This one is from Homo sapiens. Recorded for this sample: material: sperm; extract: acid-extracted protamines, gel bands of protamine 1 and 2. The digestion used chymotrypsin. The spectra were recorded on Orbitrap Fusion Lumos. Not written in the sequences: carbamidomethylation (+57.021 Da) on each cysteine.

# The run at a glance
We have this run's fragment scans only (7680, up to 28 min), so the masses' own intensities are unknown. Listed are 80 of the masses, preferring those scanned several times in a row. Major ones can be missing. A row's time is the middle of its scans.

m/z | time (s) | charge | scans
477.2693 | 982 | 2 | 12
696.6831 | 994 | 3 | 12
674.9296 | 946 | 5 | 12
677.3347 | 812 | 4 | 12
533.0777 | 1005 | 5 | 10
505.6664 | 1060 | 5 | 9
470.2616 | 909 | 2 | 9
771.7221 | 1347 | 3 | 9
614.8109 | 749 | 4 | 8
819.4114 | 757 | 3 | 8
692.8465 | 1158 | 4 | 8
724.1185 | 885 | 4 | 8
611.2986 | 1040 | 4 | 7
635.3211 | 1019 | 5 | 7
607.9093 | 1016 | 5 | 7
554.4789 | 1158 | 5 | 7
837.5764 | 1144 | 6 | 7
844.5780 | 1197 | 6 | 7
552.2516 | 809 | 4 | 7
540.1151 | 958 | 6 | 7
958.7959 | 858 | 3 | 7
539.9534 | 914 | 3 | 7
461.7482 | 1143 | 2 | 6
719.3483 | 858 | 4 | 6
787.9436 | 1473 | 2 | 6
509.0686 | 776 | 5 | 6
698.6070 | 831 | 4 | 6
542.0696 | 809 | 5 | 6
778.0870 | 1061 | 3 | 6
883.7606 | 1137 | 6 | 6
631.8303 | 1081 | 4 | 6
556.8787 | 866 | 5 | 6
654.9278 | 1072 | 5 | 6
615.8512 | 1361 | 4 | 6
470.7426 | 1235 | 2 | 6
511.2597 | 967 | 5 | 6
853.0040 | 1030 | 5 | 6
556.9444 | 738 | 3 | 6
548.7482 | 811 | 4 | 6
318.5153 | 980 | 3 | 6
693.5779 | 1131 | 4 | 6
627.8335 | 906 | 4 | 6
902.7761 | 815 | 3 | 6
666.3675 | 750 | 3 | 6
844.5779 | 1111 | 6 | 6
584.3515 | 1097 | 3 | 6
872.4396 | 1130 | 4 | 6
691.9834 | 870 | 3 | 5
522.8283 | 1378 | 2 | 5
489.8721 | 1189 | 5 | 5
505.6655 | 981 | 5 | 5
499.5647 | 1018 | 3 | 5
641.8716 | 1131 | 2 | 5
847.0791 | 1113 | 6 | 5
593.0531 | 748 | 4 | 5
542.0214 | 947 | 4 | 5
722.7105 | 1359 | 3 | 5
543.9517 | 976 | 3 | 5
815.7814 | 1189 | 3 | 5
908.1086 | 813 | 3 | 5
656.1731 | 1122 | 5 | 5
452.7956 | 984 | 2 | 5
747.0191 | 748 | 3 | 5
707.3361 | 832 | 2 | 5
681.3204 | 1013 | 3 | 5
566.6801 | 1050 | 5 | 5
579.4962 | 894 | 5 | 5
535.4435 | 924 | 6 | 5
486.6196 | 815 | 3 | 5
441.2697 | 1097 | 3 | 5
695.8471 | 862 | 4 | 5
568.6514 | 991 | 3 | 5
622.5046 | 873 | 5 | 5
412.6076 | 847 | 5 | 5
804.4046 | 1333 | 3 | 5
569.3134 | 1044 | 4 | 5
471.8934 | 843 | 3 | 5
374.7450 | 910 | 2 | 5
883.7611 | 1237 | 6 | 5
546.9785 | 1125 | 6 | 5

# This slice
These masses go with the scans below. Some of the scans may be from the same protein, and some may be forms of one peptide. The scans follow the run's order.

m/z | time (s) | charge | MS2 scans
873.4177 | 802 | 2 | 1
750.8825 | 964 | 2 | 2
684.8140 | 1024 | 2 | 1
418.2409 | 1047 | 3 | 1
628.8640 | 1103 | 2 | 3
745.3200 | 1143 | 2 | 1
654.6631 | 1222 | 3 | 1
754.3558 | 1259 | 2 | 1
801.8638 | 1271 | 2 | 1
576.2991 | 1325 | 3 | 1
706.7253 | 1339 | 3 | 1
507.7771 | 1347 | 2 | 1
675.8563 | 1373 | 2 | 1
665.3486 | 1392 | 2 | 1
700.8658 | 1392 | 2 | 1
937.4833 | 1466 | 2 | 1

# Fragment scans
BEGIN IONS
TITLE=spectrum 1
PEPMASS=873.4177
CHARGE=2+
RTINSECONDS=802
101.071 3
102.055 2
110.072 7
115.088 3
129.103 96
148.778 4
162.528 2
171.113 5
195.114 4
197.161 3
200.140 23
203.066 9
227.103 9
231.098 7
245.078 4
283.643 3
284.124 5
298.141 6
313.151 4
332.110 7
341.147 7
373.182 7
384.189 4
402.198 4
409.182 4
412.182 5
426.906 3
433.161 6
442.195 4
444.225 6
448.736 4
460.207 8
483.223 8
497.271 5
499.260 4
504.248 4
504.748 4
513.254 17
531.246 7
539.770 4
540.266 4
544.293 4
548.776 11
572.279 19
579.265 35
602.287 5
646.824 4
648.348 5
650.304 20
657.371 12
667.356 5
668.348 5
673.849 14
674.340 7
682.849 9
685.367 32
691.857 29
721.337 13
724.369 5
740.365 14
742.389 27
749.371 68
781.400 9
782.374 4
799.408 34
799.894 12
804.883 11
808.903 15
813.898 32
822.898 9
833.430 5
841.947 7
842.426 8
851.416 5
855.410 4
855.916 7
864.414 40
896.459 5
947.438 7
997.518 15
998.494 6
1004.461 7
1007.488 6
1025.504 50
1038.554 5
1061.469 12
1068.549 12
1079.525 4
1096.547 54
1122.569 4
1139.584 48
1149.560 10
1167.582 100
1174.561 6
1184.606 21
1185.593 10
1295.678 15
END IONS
Best hit: ESRAQLGGPEAAKSDET
Reliability: secure
Assigned peaks:
579.265  y5
650.304  y6
721.337  y7
947.438  y9
1004.461  y10
1061.469  y11
531.246  y11(2+)
1174.561  y12
808.903  y16(2+)
373.182  b3
444.225  b4
572.279  b5
685.367  b6
742.389  b7
799.408  b8
896.459  b9
448.736  b9(2+)
1025.504  b10
513.254  b10(2+)
1096.547  b11
548.776  b11(2+)
1167.582  b12
1295.678  b13
648.348  b13(2+)
691.857  b14(2+)
749.371  b15(2+)
813.898  b16(2+)
231.098  y2-18
433.161  y4-18
799.894  y16-18(2+)
667.356  b6-18
668.348  b6-17
724.369  b7-18
781.400  b8-18
782.374  b8-17
1007.488  b10-18
504.248  b10-18(2+)
504.748  b10-17(2+)
1079.525  b11-17
539.770  b11-18(2+)
540.266  b11-17(2+)
1149.560  b12-18
682.849  b14-18(2+)
740.365  b15-18(2+)
804.883  b16-18(2+)
102.055  a1
544.293  a5
657.371  a6
997.518  a10
1068.549  a11
1139.584  a12
864.414  p-18(2+)
171.113  internal LG
200.140  internal AK
203.066  internal SD
227.103  internal PE
245.078  internal DE
284.124  internal GPE
298.141  internal PEA
332.110  internal SDE
341.147  internal GGPE
402.198  internal AKSD
460.207  internal KSDE
497.271  internal PEAAK
101.071  Imm-Q

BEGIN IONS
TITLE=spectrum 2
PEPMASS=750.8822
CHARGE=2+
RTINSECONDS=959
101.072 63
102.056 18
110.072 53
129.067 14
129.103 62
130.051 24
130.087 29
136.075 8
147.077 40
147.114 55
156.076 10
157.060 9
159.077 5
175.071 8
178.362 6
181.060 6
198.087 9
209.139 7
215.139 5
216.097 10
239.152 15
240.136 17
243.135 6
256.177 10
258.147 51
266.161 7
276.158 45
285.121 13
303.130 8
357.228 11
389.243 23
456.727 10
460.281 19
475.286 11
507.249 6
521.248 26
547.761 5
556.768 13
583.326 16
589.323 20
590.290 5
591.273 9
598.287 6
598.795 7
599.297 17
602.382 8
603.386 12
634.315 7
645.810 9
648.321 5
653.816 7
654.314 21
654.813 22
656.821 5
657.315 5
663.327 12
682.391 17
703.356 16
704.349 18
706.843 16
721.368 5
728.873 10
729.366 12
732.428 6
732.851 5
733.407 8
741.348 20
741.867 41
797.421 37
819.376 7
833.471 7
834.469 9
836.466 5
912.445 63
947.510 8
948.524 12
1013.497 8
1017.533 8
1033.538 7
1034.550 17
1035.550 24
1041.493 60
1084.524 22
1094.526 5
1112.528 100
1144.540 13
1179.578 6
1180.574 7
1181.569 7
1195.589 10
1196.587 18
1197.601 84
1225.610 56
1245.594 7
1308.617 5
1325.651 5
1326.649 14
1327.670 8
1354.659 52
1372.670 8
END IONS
Best hit: VRTPEVDDEALEK
Reliability: secure
Assigned peaks:
147.114  y1
276.158  y2
389.243  y3
460.281  y4
589.323  y5
704.349  y6
819.376  y7
1144.540  y10
1245.594  y11
256.177  b2
357.228  b3
583.326  b5
682.391  b6
797.421  b7
912.445  b8
456.727  b8(2+)
1041.493  b9
521.248  b9(2+)
1112.528  b10
556.768  b10(2+)
1225.610  b11
1354.659  b12
129.103  y1-18
130.087  y1-17
258.147  y2-18
239.152  b2-17
1094.526  b10-18
547.761  b10-18(2+)
1013.497  a9
1084.524  a10
1326.649  a12
215.139  internal LE-28
243.135  internal LE
102.056  Imm-E
1327.670  a12 isotope

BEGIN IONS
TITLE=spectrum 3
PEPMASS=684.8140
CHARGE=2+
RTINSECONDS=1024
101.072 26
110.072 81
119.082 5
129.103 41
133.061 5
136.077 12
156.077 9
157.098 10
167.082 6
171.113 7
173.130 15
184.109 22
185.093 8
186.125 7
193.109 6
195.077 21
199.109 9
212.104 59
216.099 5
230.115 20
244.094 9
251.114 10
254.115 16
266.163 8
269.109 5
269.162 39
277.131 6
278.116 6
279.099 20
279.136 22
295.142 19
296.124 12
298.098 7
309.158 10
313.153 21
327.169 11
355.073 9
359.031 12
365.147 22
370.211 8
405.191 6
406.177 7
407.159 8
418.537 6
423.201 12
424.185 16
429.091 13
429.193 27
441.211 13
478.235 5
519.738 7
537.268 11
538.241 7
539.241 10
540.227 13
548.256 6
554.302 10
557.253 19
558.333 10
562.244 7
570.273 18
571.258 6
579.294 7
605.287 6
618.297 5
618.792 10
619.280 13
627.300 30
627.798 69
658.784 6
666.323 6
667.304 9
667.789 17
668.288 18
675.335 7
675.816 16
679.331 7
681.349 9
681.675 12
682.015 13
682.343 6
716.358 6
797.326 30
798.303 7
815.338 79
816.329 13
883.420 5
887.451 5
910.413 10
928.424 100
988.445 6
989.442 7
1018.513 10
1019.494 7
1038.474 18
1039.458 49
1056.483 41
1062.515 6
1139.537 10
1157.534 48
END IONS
Best hit: NPTQLEEQCHI
Reliability: secure
Assigned peaks:
269.162  y2
429.193  y3
557.253  y4
815.338  y6
928.424  y7
1056.483  y8
1157.534  y9
627.798  y10(2+)
212.104  b2
313.153  b3
441.211  b4
554.302  b5
539.241  y4-18
540.227  y4-17
668.288  y5-18
797.326  y6-18
910.413  y7-18
1038.474  y8-18
1039.458  y8-17
519.738  y8-18(2+)
618.792  y10-18(2+)
195.077  b2-17
295.142  b3-18
296.124  b3-17
423.201  b4-18
424.185  b4-17
537.268  b5-17
184.109  a2
675.816  p-18(2+)
171.113  internal PT-28
199.109  internal PT
230.115  internal TQ
298.098  internal CH
309.158  internal PTQ-18
327.169  internal PTQ
101.072  Imm-Q
110.072  Imm-H
816.329  y6 isotope

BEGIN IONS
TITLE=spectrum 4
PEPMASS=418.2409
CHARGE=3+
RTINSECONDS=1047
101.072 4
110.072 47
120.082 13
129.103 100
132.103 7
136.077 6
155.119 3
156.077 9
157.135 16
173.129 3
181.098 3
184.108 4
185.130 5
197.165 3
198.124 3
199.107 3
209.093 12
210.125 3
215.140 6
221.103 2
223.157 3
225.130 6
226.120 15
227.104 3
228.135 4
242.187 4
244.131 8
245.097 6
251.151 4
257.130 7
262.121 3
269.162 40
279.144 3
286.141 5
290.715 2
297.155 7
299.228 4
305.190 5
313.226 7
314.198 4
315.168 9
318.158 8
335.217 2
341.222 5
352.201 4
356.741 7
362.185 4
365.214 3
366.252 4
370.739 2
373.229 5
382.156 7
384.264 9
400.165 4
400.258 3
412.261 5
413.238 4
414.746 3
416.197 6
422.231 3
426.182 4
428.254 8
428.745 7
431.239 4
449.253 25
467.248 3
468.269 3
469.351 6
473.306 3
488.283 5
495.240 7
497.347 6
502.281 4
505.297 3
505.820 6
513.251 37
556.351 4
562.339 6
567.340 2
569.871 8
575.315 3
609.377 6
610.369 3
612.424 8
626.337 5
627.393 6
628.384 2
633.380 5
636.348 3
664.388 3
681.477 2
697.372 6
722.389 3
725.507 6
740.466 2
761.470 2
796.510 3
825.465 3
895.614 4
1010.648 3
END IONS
Best hit: DKALKALPM(+15.99)HI
Reliability: secure
Assigned peaks:
132.103  y1
269.162  y2
416.197  y3
513.251  y4
257.130  y4(2+)
626.337  y5
697.372  y6
825.465  y7
413.238  y7(2+)
505.297  y9(2+)
244.131  b2
315.168  b3
428.254  b4
556.351  b5
627.393  b6
314.198  b6(2+)
740.466  b7
370.739  b7(2+)
251.151  y2-18
352.201  y3-64
449.253  y4-64
495.240  y4-18
225.130  y4-64(2+)
562.339  y5-64
633.380  y6-64
761.470  y7-64
473.306  y9-64(2+)
226.120  b2-18
227.104  b2-17
297.155  b3-18
609.377  b6-18
610.369  b6-17
305.190  b6-18(2+)
400.258  a4
313.226  internal KAL
382.156  internal PM(+15.99)H
384.264  internal ALKA
110.072  Imm-H

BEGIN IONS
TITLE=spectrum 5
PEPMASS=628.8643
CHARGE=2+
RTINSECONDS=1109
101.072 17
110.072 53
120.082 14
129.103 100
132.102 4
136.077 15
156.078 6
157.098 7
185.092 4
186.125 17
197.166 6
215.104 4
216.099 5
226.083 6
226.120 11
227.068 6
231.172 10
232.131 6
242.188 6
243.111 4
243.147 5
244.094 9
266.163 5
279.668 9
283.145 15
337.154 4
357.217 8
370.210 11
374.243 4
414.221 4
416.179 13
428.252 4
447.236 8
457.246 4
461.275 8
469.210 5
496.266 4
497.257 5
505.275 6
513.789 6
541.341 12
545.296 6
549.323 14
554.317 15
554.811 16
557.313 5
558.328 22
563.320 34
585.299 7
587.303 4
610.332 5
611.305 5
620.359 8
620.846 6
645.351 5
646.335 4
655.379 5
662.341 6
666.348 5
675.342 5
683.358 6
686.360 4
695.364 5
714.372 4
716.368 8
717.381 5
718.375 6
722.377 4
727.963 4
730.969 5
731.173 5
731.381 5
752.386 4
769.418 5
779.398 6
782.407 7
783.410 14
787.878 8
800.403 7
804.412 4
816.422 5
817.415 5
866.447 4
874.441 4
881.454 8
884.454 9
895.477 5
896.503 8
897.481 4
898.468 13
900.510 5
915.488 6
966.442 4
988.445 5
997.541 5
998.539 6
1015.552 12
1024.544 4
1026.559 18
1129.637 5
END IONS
Best hit: KIDALNENKVL
Reliability: probable
Assigned peaks:
132.102  y1
231.172  y2
900.510  y8
1015.552  y9
242.188  b2
357.217  b3
428.252  b4
541.341  b5
655.379  b6
898.468  b8
1026.559  b9
513.789  b9(2+)
563.320  b10(2+)
997.541  y9-18
998.539  y9-17
881.454  b8-17
505.275  b9-17(2+)
554.317  b10-18(2+)
554.811  b10-17(2+)
620.359  p-17(2+)

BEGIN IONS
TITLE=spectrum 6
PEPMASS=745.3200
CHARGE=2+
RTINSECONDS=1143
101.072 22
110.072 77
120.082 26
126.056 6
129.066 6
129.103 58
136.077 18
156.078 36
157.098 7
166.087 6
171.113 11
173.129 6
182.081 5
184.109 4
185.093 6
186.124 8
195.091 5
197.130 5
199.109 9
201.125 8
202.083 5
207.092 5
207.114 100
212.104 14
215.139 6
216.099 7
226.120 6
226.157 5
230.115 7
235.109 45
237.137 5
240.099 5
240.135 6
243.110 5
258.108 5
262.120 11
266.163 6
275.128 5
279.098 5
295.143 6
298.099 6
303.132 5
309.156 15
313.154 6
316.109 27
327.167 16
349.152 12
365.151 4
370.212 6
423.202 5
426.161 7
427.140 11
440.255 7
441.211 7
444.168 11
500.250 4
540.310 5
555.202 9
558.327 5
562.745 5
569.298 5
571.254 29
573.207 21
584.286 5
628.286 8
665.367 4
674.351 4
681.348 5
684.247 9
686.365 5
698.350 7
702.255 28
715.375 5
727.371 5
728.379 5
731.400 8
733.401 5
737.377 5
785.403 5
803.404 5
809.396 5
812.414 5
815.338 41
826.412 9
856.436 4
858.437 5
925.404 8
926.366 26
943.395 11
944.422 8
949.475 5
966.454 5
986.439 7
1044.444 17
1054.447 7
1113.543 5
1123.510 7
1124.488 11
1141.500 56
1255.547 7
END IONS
Best hit: SFNPTQLEEQCH
Reliability: secure
Assigned peaks:
156.078  y1
316.109  y2
444.168  y3
573.207  y4
702.255  y5
815.338  y6
943.395  y7
1044.444  y8
1141.500  y9
571.254  y9(2+)
1255.547  y10
235.109  b2
349.152  b3
298.099  y2-18
426.161  y3-18
427.140  y3-17
555.202  y4-18
684.247  y5-18
926.366  y7-17
562.745  y9-17(2+)
207.114  a2
171.113  internal PT-28
184.109  internal NP-28
199.109  internal PT
212.104  internal NP
230.115  internal TQ
240.099  internal EQ-18
258.108  internal EQ
262.120  internal FN
295.143  internal NPT-18
309.156  internal PTQ-18
313.154  internal NPT
327.167  internal PTQ
440.255  internal PTQL
441.211  internal NPTQ
569.298  internal PTQLE
101.072  Imm-Q
110.072  Imm-H
120.082  Imm-F

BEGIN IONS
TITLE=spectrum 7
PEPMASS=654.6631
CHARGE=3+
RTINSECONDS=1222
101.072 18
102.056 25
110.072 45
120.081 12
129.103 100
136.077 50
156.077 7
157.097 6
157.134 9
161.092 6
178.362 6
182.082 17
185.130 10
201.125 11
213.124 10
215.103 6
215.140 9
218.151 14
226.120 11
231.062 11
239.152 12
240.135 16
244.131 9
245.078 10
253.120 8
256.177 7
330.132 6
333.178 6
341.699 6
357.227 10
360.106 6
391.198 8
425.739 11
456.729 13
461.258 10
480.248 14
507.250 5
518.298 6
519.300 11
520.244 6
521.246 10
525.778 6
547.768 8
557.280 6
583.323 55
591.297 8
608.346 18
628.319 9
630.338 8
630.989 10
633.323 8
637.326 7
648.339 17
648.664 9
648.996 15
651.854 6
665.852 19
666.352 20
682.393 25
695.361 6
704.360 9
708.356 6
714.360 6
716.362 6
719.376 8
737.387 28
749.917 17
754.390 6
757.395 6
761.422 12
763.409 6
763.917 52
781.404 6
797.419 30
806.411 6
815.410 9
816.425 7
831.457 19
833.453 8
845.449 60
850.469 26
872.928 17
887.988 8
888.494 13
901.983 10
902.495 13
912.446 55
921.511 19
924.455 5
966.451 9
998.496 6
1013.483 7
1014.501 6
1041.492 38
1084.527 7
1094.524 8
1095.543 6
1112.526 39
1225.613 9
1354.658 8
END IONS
Against scan 2, this peptide measures about 461.22 Da heavier. The peaks in common include that scan's b7, b8, b8(2+), b9, b9(2+), b10, b11 and b12. Moved by the same mass: scan 2's y1 to 608.346 (y5 here), y2 to 737.387 (y6 here), y3 to 850.469 (y7 here), y4 to 921.511 (y8 here).
Best hit: VRTPEVDDEALEKFDKA
Reliability: secure
Assigned peaks:
218.151  y2
333.178  y3
480.248  y4
608.346  y5
737.387  y6
850.469  y7
425.739  y7(2+)
921.511  y8
461.258  y8(2+)
525.778  y9(2+)
256.177  b2
357.227  b3
583.323  b5
682.393  b6
341.699  b6(2+)
797.419  b7
912.446  b8
456.729  b8(2+)
1041.492  b9
521.246  b9(2+)
1112.526  b10
1225.613  b11
1354.658  b12
815.410  b14(2+)
872.928  b15(2+)
201.125  y2-17
719.376  y6-18
833.453  y7-17
239.152  b2-17
120.081  b2-17(2+)
1094.524  b10-18
547.768  b10-18(2+)
806.411  b14-18(2+)
1013.483  a9
1084.527  a10
648.664  p-18(3+)
648.996  p-17(3+)
157.134  internal AL-28
185.130  internal AL
215.103  internal VD
231.062  internal DD
244.131  internal DK
245.078  internal DE
330.132  internal VDD
360.106  internal DDE
391.198  internal KFD
518.298  internal LEKF
519.300  internal KFDK
520.244  internal EKFD
102.056  Imm-E
1014.501  a9 isotope
1095.543  b10-18 isotope

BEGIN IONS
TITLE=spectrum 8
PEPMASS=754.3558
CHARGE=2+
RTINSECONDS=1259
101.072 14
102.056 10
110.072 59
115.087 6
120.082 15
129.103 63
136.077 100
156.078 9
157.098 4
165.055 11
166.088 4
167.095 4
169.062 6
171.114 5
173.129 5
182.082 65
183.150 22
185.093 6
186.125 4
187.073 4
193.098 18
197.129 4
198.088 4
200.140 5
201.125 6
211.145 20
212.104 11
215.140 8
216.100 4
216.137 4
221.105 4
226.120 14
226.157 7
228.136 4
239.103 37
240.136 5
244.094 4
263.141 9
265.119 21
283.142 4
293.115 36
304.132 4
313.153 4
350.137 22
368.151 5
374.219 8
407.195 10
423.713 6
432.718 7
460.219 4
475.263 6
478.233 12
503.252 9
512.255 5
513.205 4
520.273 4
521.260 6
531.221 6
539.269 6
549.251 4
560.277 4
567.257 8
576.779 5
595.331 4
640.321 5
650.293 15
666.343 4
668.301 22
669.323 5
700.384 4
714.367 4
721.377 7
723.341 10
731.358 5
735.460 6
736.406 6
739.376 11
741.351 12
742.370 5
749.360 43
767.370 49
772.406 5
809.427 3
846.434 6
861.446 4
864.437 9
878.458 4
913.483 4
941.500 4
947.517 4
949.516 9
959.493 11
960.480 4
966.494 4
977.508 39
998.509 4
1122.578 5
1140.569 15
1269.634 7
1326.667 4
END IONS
Best hit: GDGVTHTVPIYEGY
Reliability: secure
Assigned peaks:
182.082  y1
239.103  y2
368.151  y3
531.221  y4
741.351  y6
941.500  y8
567.257  b6
668.301  b7
767.370  b8
864.437  b9
432.718  b9(2+)
977.508  b10
1140.569  b11
1269.634  b12
1326.667  b13
350.137  y3-18
513.205  y4-18
723.341  y6-18
549.251  b6-18
650.293  b7-18
749.360  b8-18
846.434  b9-18
423.713  b9-18(2+)
959.493  b10-18
1122.578  b11-18
539.269  a6
739.376  a8
949.516  a10
129.103  internal GV-28
157.098  internal GV
169.062  internal EG-18
173.129  internal VT-28
183.150  internal PI-28
187.073  internal EG
197.129  internal VP
201.125  internal VT
211.145  internal PI
265.119  internal YE-28
293.115  internal YE
503.252  internal PIYE
560.277  internal PIYEG
102.056  Imm-E
110.072  Imm-H
136.077  Imm-Y
960.480  b10-18 isotope

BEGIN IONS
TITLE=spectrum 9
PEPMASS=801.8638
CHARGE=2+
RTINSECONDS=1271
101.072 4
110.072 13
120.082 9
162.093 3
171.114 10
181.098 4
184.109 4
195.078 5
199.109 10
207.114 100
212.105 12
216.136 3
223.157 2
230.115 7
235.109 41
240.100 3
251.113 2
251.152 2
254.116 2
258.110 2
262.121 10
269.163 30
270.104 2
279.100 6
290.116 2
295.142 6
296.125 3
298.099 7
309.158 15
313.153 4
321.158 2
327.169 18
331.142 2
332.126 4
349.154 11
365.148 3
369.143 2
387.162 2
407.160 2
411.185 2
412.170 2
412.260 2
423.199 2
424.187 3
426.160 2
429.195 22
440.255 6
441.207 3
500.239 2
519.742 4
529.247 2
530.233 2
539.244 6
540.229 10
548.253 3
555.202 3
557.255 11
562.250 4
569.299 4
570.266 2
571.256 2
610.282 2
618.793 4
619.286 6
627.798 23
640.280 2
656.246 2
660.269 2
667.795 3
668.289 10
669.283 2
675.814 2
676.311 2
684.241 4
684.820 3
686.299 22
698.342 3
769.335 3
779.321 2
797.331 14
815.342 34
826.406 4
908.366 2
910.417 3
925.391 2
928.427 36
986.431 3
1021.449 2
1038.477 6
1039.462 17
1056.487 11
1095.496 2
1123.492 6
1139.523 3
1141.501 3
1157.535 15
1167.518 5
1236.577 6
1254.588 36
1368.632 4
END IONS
Against scan 6, this peptide measures about 113.09 Da heavier. Shared peaks include scan 6's b2 and b3. Shifted by that mass: that scan's y1 to 269.163 (y2 here), y2 to 429.195 (y3 here), y3 to 557.255 (y4 here), y4 to 686.299 (y5 here), y5 to 815.342 (y6 here).
Best hit: SFNPTQLEEQCHI
Reliability: secure
Assigned peaks:
269.163  y2
429.195  y3
557.255  y4
686.299  y5
815.342  y6
928.427  y7
1056.487  y8
1157.535  y9
1254.588  y10
627.798  y10(2+)
1368.632  y11
684.820  y11(2+)
235.109  b2
349.154  b3
251.152  y2-18
411.185  y3-18
539.244  y4-18
540.229  y4-17
668.289  y5-18
797.331  y6-18
910.417  y7-18
1038.477  y8-18
1039.462  y8-17
519.742  y8-18(2+)
1139.523  y9-18
570.266  y9-18(2+)
1236.577  y10-18
618.793  y10-18(2+)
619.286  y10-17(2+)
675.814  y11-18(2+)
676.311  y11-17(2+)
331.142  b3-18
332.126  b3-17
529.247  b5-18
530.233  b5-17
207.114  a2
321.158  a3
171.114  internal PT-28
181.098  internal PT-18
184.109  internal NP-28
199.109  internal PT
212.105  internal NP
230.115  internal TQ
240.100  internal EQ-18
258.110  internal EQ
262.121  internal FN
270.104  internal CH-28
295.142  internal NPT-18
298.099  internal CH
309.158  internal PTQ-18
313.153  internal NPT
327.169  internal PTQ
426.160  internal QCH
440.255  internal PTQL
441.207  internal NPTQ
500.239  internal QLEE
555.202  internal EQCH
569.299  internal PTQLE
698.342  internal PTQLEE
101.072  Imm-Q
110.072  Imm-H
120.082  Imm-F
669.283  y5-18 isotope

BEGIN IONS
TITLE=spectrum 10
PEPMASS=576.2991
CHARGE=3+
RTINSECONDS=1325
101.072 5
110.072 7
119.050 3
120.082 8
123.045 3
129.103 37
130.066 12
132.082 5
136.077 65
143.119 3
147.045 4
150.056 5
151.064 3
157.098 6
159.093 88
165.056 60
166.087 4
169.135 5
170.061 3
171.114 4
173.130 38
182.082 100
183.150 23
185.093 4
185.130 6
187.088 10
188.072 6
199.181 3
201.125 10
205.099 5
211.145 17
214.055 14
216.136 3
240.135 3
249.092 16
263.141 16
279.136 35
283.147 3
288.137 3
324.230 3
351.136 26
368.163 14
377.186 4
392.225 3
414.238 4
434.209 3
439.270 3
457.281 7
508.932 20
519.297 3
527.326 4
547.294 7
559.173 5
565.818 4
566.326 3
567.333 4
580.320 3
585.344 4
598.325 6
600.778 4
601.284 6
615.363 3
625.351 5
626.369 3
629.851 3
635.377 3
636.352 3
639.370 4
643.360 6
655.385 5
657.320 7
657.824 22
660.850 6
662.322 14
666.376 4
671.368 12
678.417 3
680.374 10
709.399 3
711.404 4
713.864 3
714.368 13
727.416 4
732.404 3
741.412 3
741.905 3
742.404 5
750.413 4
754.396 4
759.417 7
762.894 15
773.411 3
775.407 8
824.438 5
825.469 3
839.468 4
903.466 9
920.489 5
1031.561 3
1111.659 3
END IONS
Best hit: TM(+15.99)KGLDIQKVAGTWY
Reliability: secure
Assigned peaks:
182.082  y1
368.163  y2
824.438  y7
249.092  b2
377.186  b3
434.209  b4
547.294  b5
662.322  b6
775.407  b7
903.466  b8
1031.561  b9
565.818  b10(2+)
629.851  b12(2+)
680.374  b13(2+)
773.411  b14(2+)
185.093  b2-64
598.325  b6-64
711.404  b7-64
839.468  b8-64
671.368  b13-18(2+)
519.297  a5
414.238  internal KGLD
101.072  Imm-Q
136.077  Imm-Y
159.093  Imm-W
566.326  b10(2+) isotope

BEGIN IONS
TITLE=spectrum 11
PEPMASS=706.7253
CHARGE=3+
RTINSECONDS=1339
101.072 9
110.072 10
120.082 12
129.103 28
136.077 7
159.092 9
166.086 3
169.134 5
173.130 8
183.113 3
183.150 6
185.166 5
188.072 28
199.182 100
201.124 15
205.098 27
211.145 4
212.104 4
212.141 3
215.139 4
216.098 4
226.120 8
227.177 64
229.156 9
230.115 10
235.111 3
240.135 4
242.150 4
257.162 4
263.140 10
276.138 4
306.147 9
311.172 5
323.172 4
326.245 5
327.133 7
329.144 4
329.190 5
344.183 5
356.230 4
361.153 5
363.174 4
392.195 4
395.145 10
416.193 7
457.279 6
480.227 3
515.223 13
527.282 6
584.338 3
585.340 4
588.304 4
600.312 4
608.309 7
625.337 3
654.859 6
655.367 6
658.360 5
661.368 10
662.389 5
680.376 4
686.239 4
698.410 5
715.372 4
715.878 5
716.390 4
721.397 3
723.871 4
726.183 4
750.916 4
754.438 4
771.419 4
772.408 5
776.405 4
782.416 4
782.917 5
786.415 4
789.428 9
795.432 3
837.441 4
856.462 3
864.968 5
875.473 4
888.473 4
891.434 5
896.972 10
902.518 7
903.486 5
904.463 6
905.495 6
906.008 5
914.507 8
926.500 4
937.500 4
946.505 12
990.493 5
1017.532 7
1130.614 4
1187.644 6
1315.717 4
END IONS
Best hit: LIVTQTM(+15.99)KGLDIQKVAGTW
Reliability: secure
Assigned peaks:
205.098  y1
306.147  y2
363.174  y3
661.368  y6
789.428  y7
902.518  y8
1017.532  y9
1130.614  y10
1187.644  y11
1315.717  y12
782.416  y14(2+)
896.972  y16(2+)
946.505  y17(2+)
227.177  b2
326.245  b3
416.193  y4-18
771.419  y7-18
772.408  y7-17
837.441  y15-18(2+)
864.968  y16-64(2+)
888.473  y16-17(2+)
937.500  y17-18(2+)
786.415  b7-17
914.507  b8-17
600.312  b11-17(2+)
199.182  a2
173.130  internal VT-28
183.113  internal VT-18
201.124  internal VT
212.104  internal TQ-18
230.115  internal TQ
242.150  internal IQ
257.162  internal QK
276.138  internal M(+15.99)K
356.230  internal QKV
101.072  Imm-Q
159.092  Imm-W
782.917  y14(2+) isotope

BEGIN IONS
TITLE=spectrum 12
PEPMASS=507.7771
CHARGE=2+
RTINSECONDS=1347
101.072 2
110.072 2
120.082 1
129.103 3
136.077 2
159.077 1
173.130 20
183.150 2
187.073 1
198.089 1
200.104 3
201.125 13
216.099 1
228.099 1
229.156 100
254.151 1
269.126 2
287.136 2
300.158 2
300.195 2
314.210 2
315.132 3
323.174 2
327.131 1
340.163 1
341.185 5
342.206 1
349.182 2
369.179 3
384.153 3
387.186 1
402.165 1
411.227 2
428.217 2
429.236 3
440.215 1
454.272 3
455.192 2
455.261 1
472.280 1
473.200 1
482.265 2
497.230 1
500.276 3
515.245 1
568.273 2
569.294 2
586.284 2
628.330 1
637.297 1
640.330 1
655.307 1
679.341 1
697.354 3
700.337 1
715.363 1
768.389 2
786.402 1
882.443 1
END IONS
Best hit: SLLDAQSAPL
Reliability: secure
Assigned peaks:
229.156  y2
300.195  y3
201.125  b2
314.210  b3
429.236  b4
500.276  b5
628.330  b6
715.363  b7
786.402  b8
569.294  y6-17
411.227  b4-18
482.265  b5-18
697.354  b7-18
768.389  b8-18
173.130  a2
472.280  a5
159.077  internal SA
187.073  internal DA
198.089  internal QS-18
200.104  internal AQ
216.099  internal QS
269.126  internal AQS-18
287.136  internal AQS
300.158  internal LDA
315.132  internal DAQ
342.206  internal LLD
402.165  internal DAQS
428.217  internal LDAQ
101.072  Imm-Q

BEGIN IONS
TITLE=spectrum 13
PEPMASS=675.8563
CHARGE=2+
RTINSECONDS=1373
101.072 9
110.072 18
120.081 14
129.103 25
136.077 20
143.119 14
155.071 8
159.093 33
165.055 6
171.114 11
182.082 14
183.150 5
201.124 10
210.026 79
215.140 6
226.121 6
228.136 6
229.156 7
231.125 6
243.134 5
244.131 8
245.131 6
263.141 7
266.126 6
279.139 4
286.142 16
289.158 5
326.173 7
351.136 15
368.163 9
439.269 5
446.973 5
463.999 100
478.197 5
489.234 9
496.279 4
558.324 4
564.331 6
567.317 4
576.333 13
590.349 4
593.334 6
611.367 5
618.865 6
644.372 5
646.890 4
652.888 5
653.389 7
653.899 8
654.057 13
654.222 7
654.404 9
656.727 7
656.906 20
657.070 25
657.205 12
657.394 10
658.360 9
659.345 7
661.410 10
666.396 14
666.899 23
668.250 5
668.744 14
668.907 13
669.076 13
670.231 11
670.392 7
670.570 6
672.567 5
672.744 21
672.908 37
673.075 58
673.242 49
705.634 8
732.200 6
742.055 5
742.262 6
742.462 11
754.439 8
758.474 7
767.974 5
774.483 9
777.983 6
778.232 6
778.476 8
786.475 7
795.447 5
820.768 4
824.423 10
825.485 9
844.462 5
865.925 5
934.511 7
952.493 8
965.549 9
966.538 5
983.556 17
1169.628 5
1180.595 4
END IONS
Relative to scan 10, the neutral mass is about 376.18 Da lighter. The peaks in common include that scan's y1, y2 and y7. Shifted by that mass: that scan's b5 to 171.114 (b2 here), b6 to 286.142 (b3 here).
Best hit: GLDIQKVAGTWY
Reliability: probable
Assigned peaks:
182.082  y1
368.163  y2
824.423  y7
952.493  y8
1180.595  y10
171.114  b2
286.142  b3
754.439  b7
825.485  b8
983.556  b10
1169.628  b11
965.549  b10-18
966.538  b10-17
143.119  a2
101.072  Imm-Q
136.077  Imm-Y
159.093  Imm-W

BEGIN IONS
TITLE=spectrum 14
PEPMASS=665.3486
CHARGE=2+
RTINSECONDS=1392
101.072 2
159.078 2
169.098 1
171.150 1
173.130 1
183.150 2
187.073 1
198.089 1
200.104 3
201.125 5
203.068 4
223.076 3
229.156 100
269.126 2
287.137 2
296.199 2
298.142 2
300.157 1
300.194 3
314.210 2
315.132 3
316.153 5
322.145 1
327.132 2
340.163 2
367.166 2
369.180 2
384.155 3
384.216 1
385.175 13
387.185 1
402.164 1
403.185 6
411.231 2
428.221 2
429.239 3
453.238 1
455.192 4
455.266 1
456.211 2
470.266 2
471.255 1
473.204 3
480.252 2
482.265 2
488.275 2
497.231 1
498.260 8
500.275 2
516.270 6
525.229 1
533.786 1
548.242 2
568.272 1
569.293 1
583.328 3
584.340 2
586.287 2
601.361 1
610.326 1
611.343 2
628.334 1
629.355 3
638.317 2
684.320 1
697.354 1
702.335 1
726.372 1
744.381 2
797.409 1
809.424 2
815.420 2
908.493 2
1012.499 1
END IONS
Against scan 12, this peptide measures about 315.14 Da heavier. Shared peaks include that scan's y2 and y3. Shifted by that mass: that scan's b2 to 516.270 (b5 here), b3 to 629.355 (b6 here), b4 to 744.381 (b7 here), b5 to 815.420 (b8 here).
Best hit: SDISLLDAQSAPL
Reliability: secure
Assigned peaks:
229.156  y2
300.194  y3
203.068  b2
316.153  b3
403.185  b4
516.270  b5
629.355  b6
744.381  b7
815.420  b8
569.293  y6-17
684.320  y7-17
298.142  b3-18
385.175  b4-18
498.260  b5-18
611.343  b6-18
726.372  b7-18
797.409  b8-18
1012.499  b10-18
488.275  a5
601.361  a6
159.078  internal SA
169.098  internal AP
173.130  internal IS-28
187.073  internal DA
200.104  internal AQ
201.125  internal IS
269.126  internal AQS-18
287.137  internal AQS
296.199  internal ISL-18
300.157  internal LDA
314.210  internal ISL
315.132  internal DAQ
402.164  internal DAQS
428.221  internal LDAQ
429.239  internal DISL
101.072  Imm-Q

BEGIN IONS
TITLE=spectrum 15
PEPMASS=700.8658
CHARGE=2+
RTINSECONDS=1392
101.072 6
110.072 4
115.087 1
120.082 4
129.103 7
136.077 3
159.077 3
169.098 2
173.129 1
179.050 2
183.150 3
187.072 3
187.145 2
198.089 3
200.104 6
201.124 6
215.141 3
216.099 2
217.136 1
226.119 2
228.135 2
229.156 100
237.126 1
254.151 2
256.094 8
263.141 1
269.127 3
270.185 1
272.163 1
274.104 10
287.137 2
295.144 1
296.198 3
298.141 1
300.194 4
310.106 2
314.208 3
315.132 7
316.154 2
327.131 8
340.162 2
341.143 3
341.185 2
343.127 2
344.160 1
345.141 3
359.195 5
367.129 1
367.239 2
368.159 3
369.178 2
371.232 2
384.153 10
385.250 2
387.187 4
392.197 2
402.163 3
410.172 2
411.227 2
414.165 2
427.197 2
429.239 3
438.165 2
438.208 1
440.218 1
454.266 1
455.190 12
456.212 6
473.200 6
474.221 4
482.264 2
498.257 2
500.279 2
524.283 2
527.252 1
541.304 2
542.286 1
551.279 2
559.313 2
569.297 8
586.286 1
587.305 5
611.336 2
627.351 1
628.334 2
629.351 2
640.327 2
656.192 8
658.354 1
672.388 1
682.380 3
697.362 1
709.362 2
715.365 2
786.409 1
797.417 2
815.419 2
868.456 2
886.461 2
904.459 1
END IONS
Against scan 14, the neutral mass is about 71.03 Da heavier. Shared peaks include scan 14's y2 and y3. Moved by the same mass: scan 14's b2 to 274.104 (b3 here), b3 to 387.187 (b4 here), b4 to 474.221 (b5 here), b5 to 587.305 (b6 here), b7 to 815.419 (b8 here).
Best hit: ASDISLLDAQSAPL
Reliability: secure
Assigned peaks:
229.156  y2
300.194  y3
159.077  b2
274.104  b3
387.187  b4
474.221  b5
587.305  b6
815.419  b8
886.461  b9
498.257  y5-17
256.094  b3-18
369.178  b4-18
456.212  b5-18
569.297  b6-18
682.380  b7-18
359.195  a4
559.313  a6
169.098  internal AP
173.129  internal IS-28
187.072  internal DA
198.089  internal QS-18
200.104  internal AQ
201.124  internal IS
216.099  internal QS
269.127  internal AQS-18
287.137  internal AQS
296.198  internal ISL-18
298.141  internal SDI-18
314.208  internal ISL
315.132  internal DAQ
316.154  internal SDI
402.163  internal DAQS
429.239  internal DISL
101.072  Imm-Q

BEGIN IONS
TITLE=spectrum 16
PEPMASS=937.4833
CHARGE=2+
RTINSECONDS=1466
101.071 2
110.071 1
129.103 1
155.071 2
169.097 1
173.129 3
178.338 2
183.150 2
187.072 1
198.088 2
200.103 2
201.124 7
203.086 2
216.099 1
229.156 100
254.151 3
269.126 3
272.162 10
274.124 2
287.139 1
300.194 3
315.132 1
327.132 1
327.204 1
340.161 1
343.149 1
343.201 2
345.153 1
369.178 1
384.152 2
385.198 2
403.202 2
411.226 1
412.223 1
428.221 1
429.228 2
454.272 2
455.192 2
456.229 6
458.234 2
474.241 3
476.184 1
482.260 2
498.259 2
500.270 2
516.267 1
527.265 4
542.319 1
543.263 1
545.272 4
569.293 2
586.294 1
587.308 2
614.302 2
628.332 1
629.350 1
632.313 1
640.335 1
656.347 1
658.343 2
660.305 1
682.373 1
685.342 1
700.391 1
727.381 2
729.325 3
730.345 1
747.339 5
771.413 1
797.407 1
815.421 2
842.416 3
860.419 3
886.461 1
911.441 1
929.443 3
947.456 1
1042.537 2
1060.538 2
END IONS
Against scan 15, this peptide measures about 473.23 Da heavier. The peaks in common include scan 15's y2 and y3. Moved by the same mass: scan 15's b2 to 632.313 (b7 here), b3 to 747.339 (b8 here), b4 to 860.419 (b9 here), b5 to 947.456 (b10 here), b6 to 1060.538 (b11 here).
Best hit: SLAMAASDISLLDAQSAPL
Reliability: secure
Assigned peaks:
229.156  y2
300.194  y3
201.124  b2
272.162  b3
403.202  b4
474.241  b5
545.272  b6
632.313  b7
747.339  b8
860.419  b9
947.456  b10
1060.538  b11
498.259  y5-17
569.293  y6-17
797.407  y8-17
254.151  b3-18
456.229  b5-18
527.265  b6-18
614.302  b7-18
729.325  b8-18
842.416  b9-18
929.443  b10-18
1042.537  b11-18
173.129  a2
169.097  internal AP
187.072  internal DA
198.088  internal QS-18
200.103  internal AQ
203.086  internal AM
216.099  internal QS
269.126  internal AQS-18
274.124  internal AMA
287.139  internal AQS
315.132  internal DAQ
428.221  internal LDAQ
101.071  Imm-Q

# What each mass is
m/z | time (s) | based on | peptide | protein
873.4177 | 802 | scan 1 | ESRAQLGGPEAAKSDET | HSPB1
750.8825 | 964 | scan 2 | VRTPEVDDEALEK | LGB of Bos taurus, a contaminant
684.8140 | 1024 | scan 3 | NPTQLEEQCHI | LGB of Bos taurus, a contaminant
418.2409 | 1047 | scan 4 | DKALKALPM(+15.99)HI | LGB of Bos taurus, a contaminant
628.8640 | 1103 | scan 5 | KIDALNENKVL | LGB of Bos taurus, a contaminant
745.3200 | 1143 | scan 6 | SFNPTQLEEQCH | LGB of Bos taurus, a contaminant
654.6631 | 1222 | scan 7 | VRTPEVDDEALEKFDKA | LGB of Bos taurus, a contaminant
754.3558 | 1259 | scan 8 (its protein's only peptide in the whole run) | GDGVTHTVPIYEGY | ACTG1 (or a close relative) (rests on one peptide)
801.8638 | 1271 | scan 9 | SFNPTQLEEQCHI | LGB of Bos taurus, a contaminant
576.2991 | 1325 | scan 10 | TM(+15.99)KGLDIQKVAGTWY | LGB of Bos taurus, a contaminant
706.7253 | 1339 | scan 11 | LIVTQTM(+15.99)KGLDIQKVAGTW | LGB of Bos taurus, a contaminant
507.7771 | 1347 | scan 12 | SLLDAQSAPL | LGB of Bos taurus, a contaminant
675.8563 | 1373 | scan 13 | GLDIQKVAGTWY | LGB of Bos taurus, a contaminant
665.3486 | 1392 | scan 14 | SDISLLDAQSAPL | LGB of Bos taurus, a contaminant
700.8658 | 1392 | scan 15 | ASDISLLDAQSAPL | LGB of Bos taurus, a contaminant
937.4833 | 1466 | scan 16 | SLAMAASDISLLDAQSAPL | LGB of Bos taurus, a contaminant

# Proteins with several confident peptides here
- Scans 2, 3, 4, 5, 6, 7, 9, 10, 11, 12, 13, 14, 15 and 16: 14 peptides of Beta-lactoglobulin (LGB, P02754, Bos taurus), a common contaminant. These scans cover residues 17-55, 99-109, 139-163 and 166-178 of its 178 residues.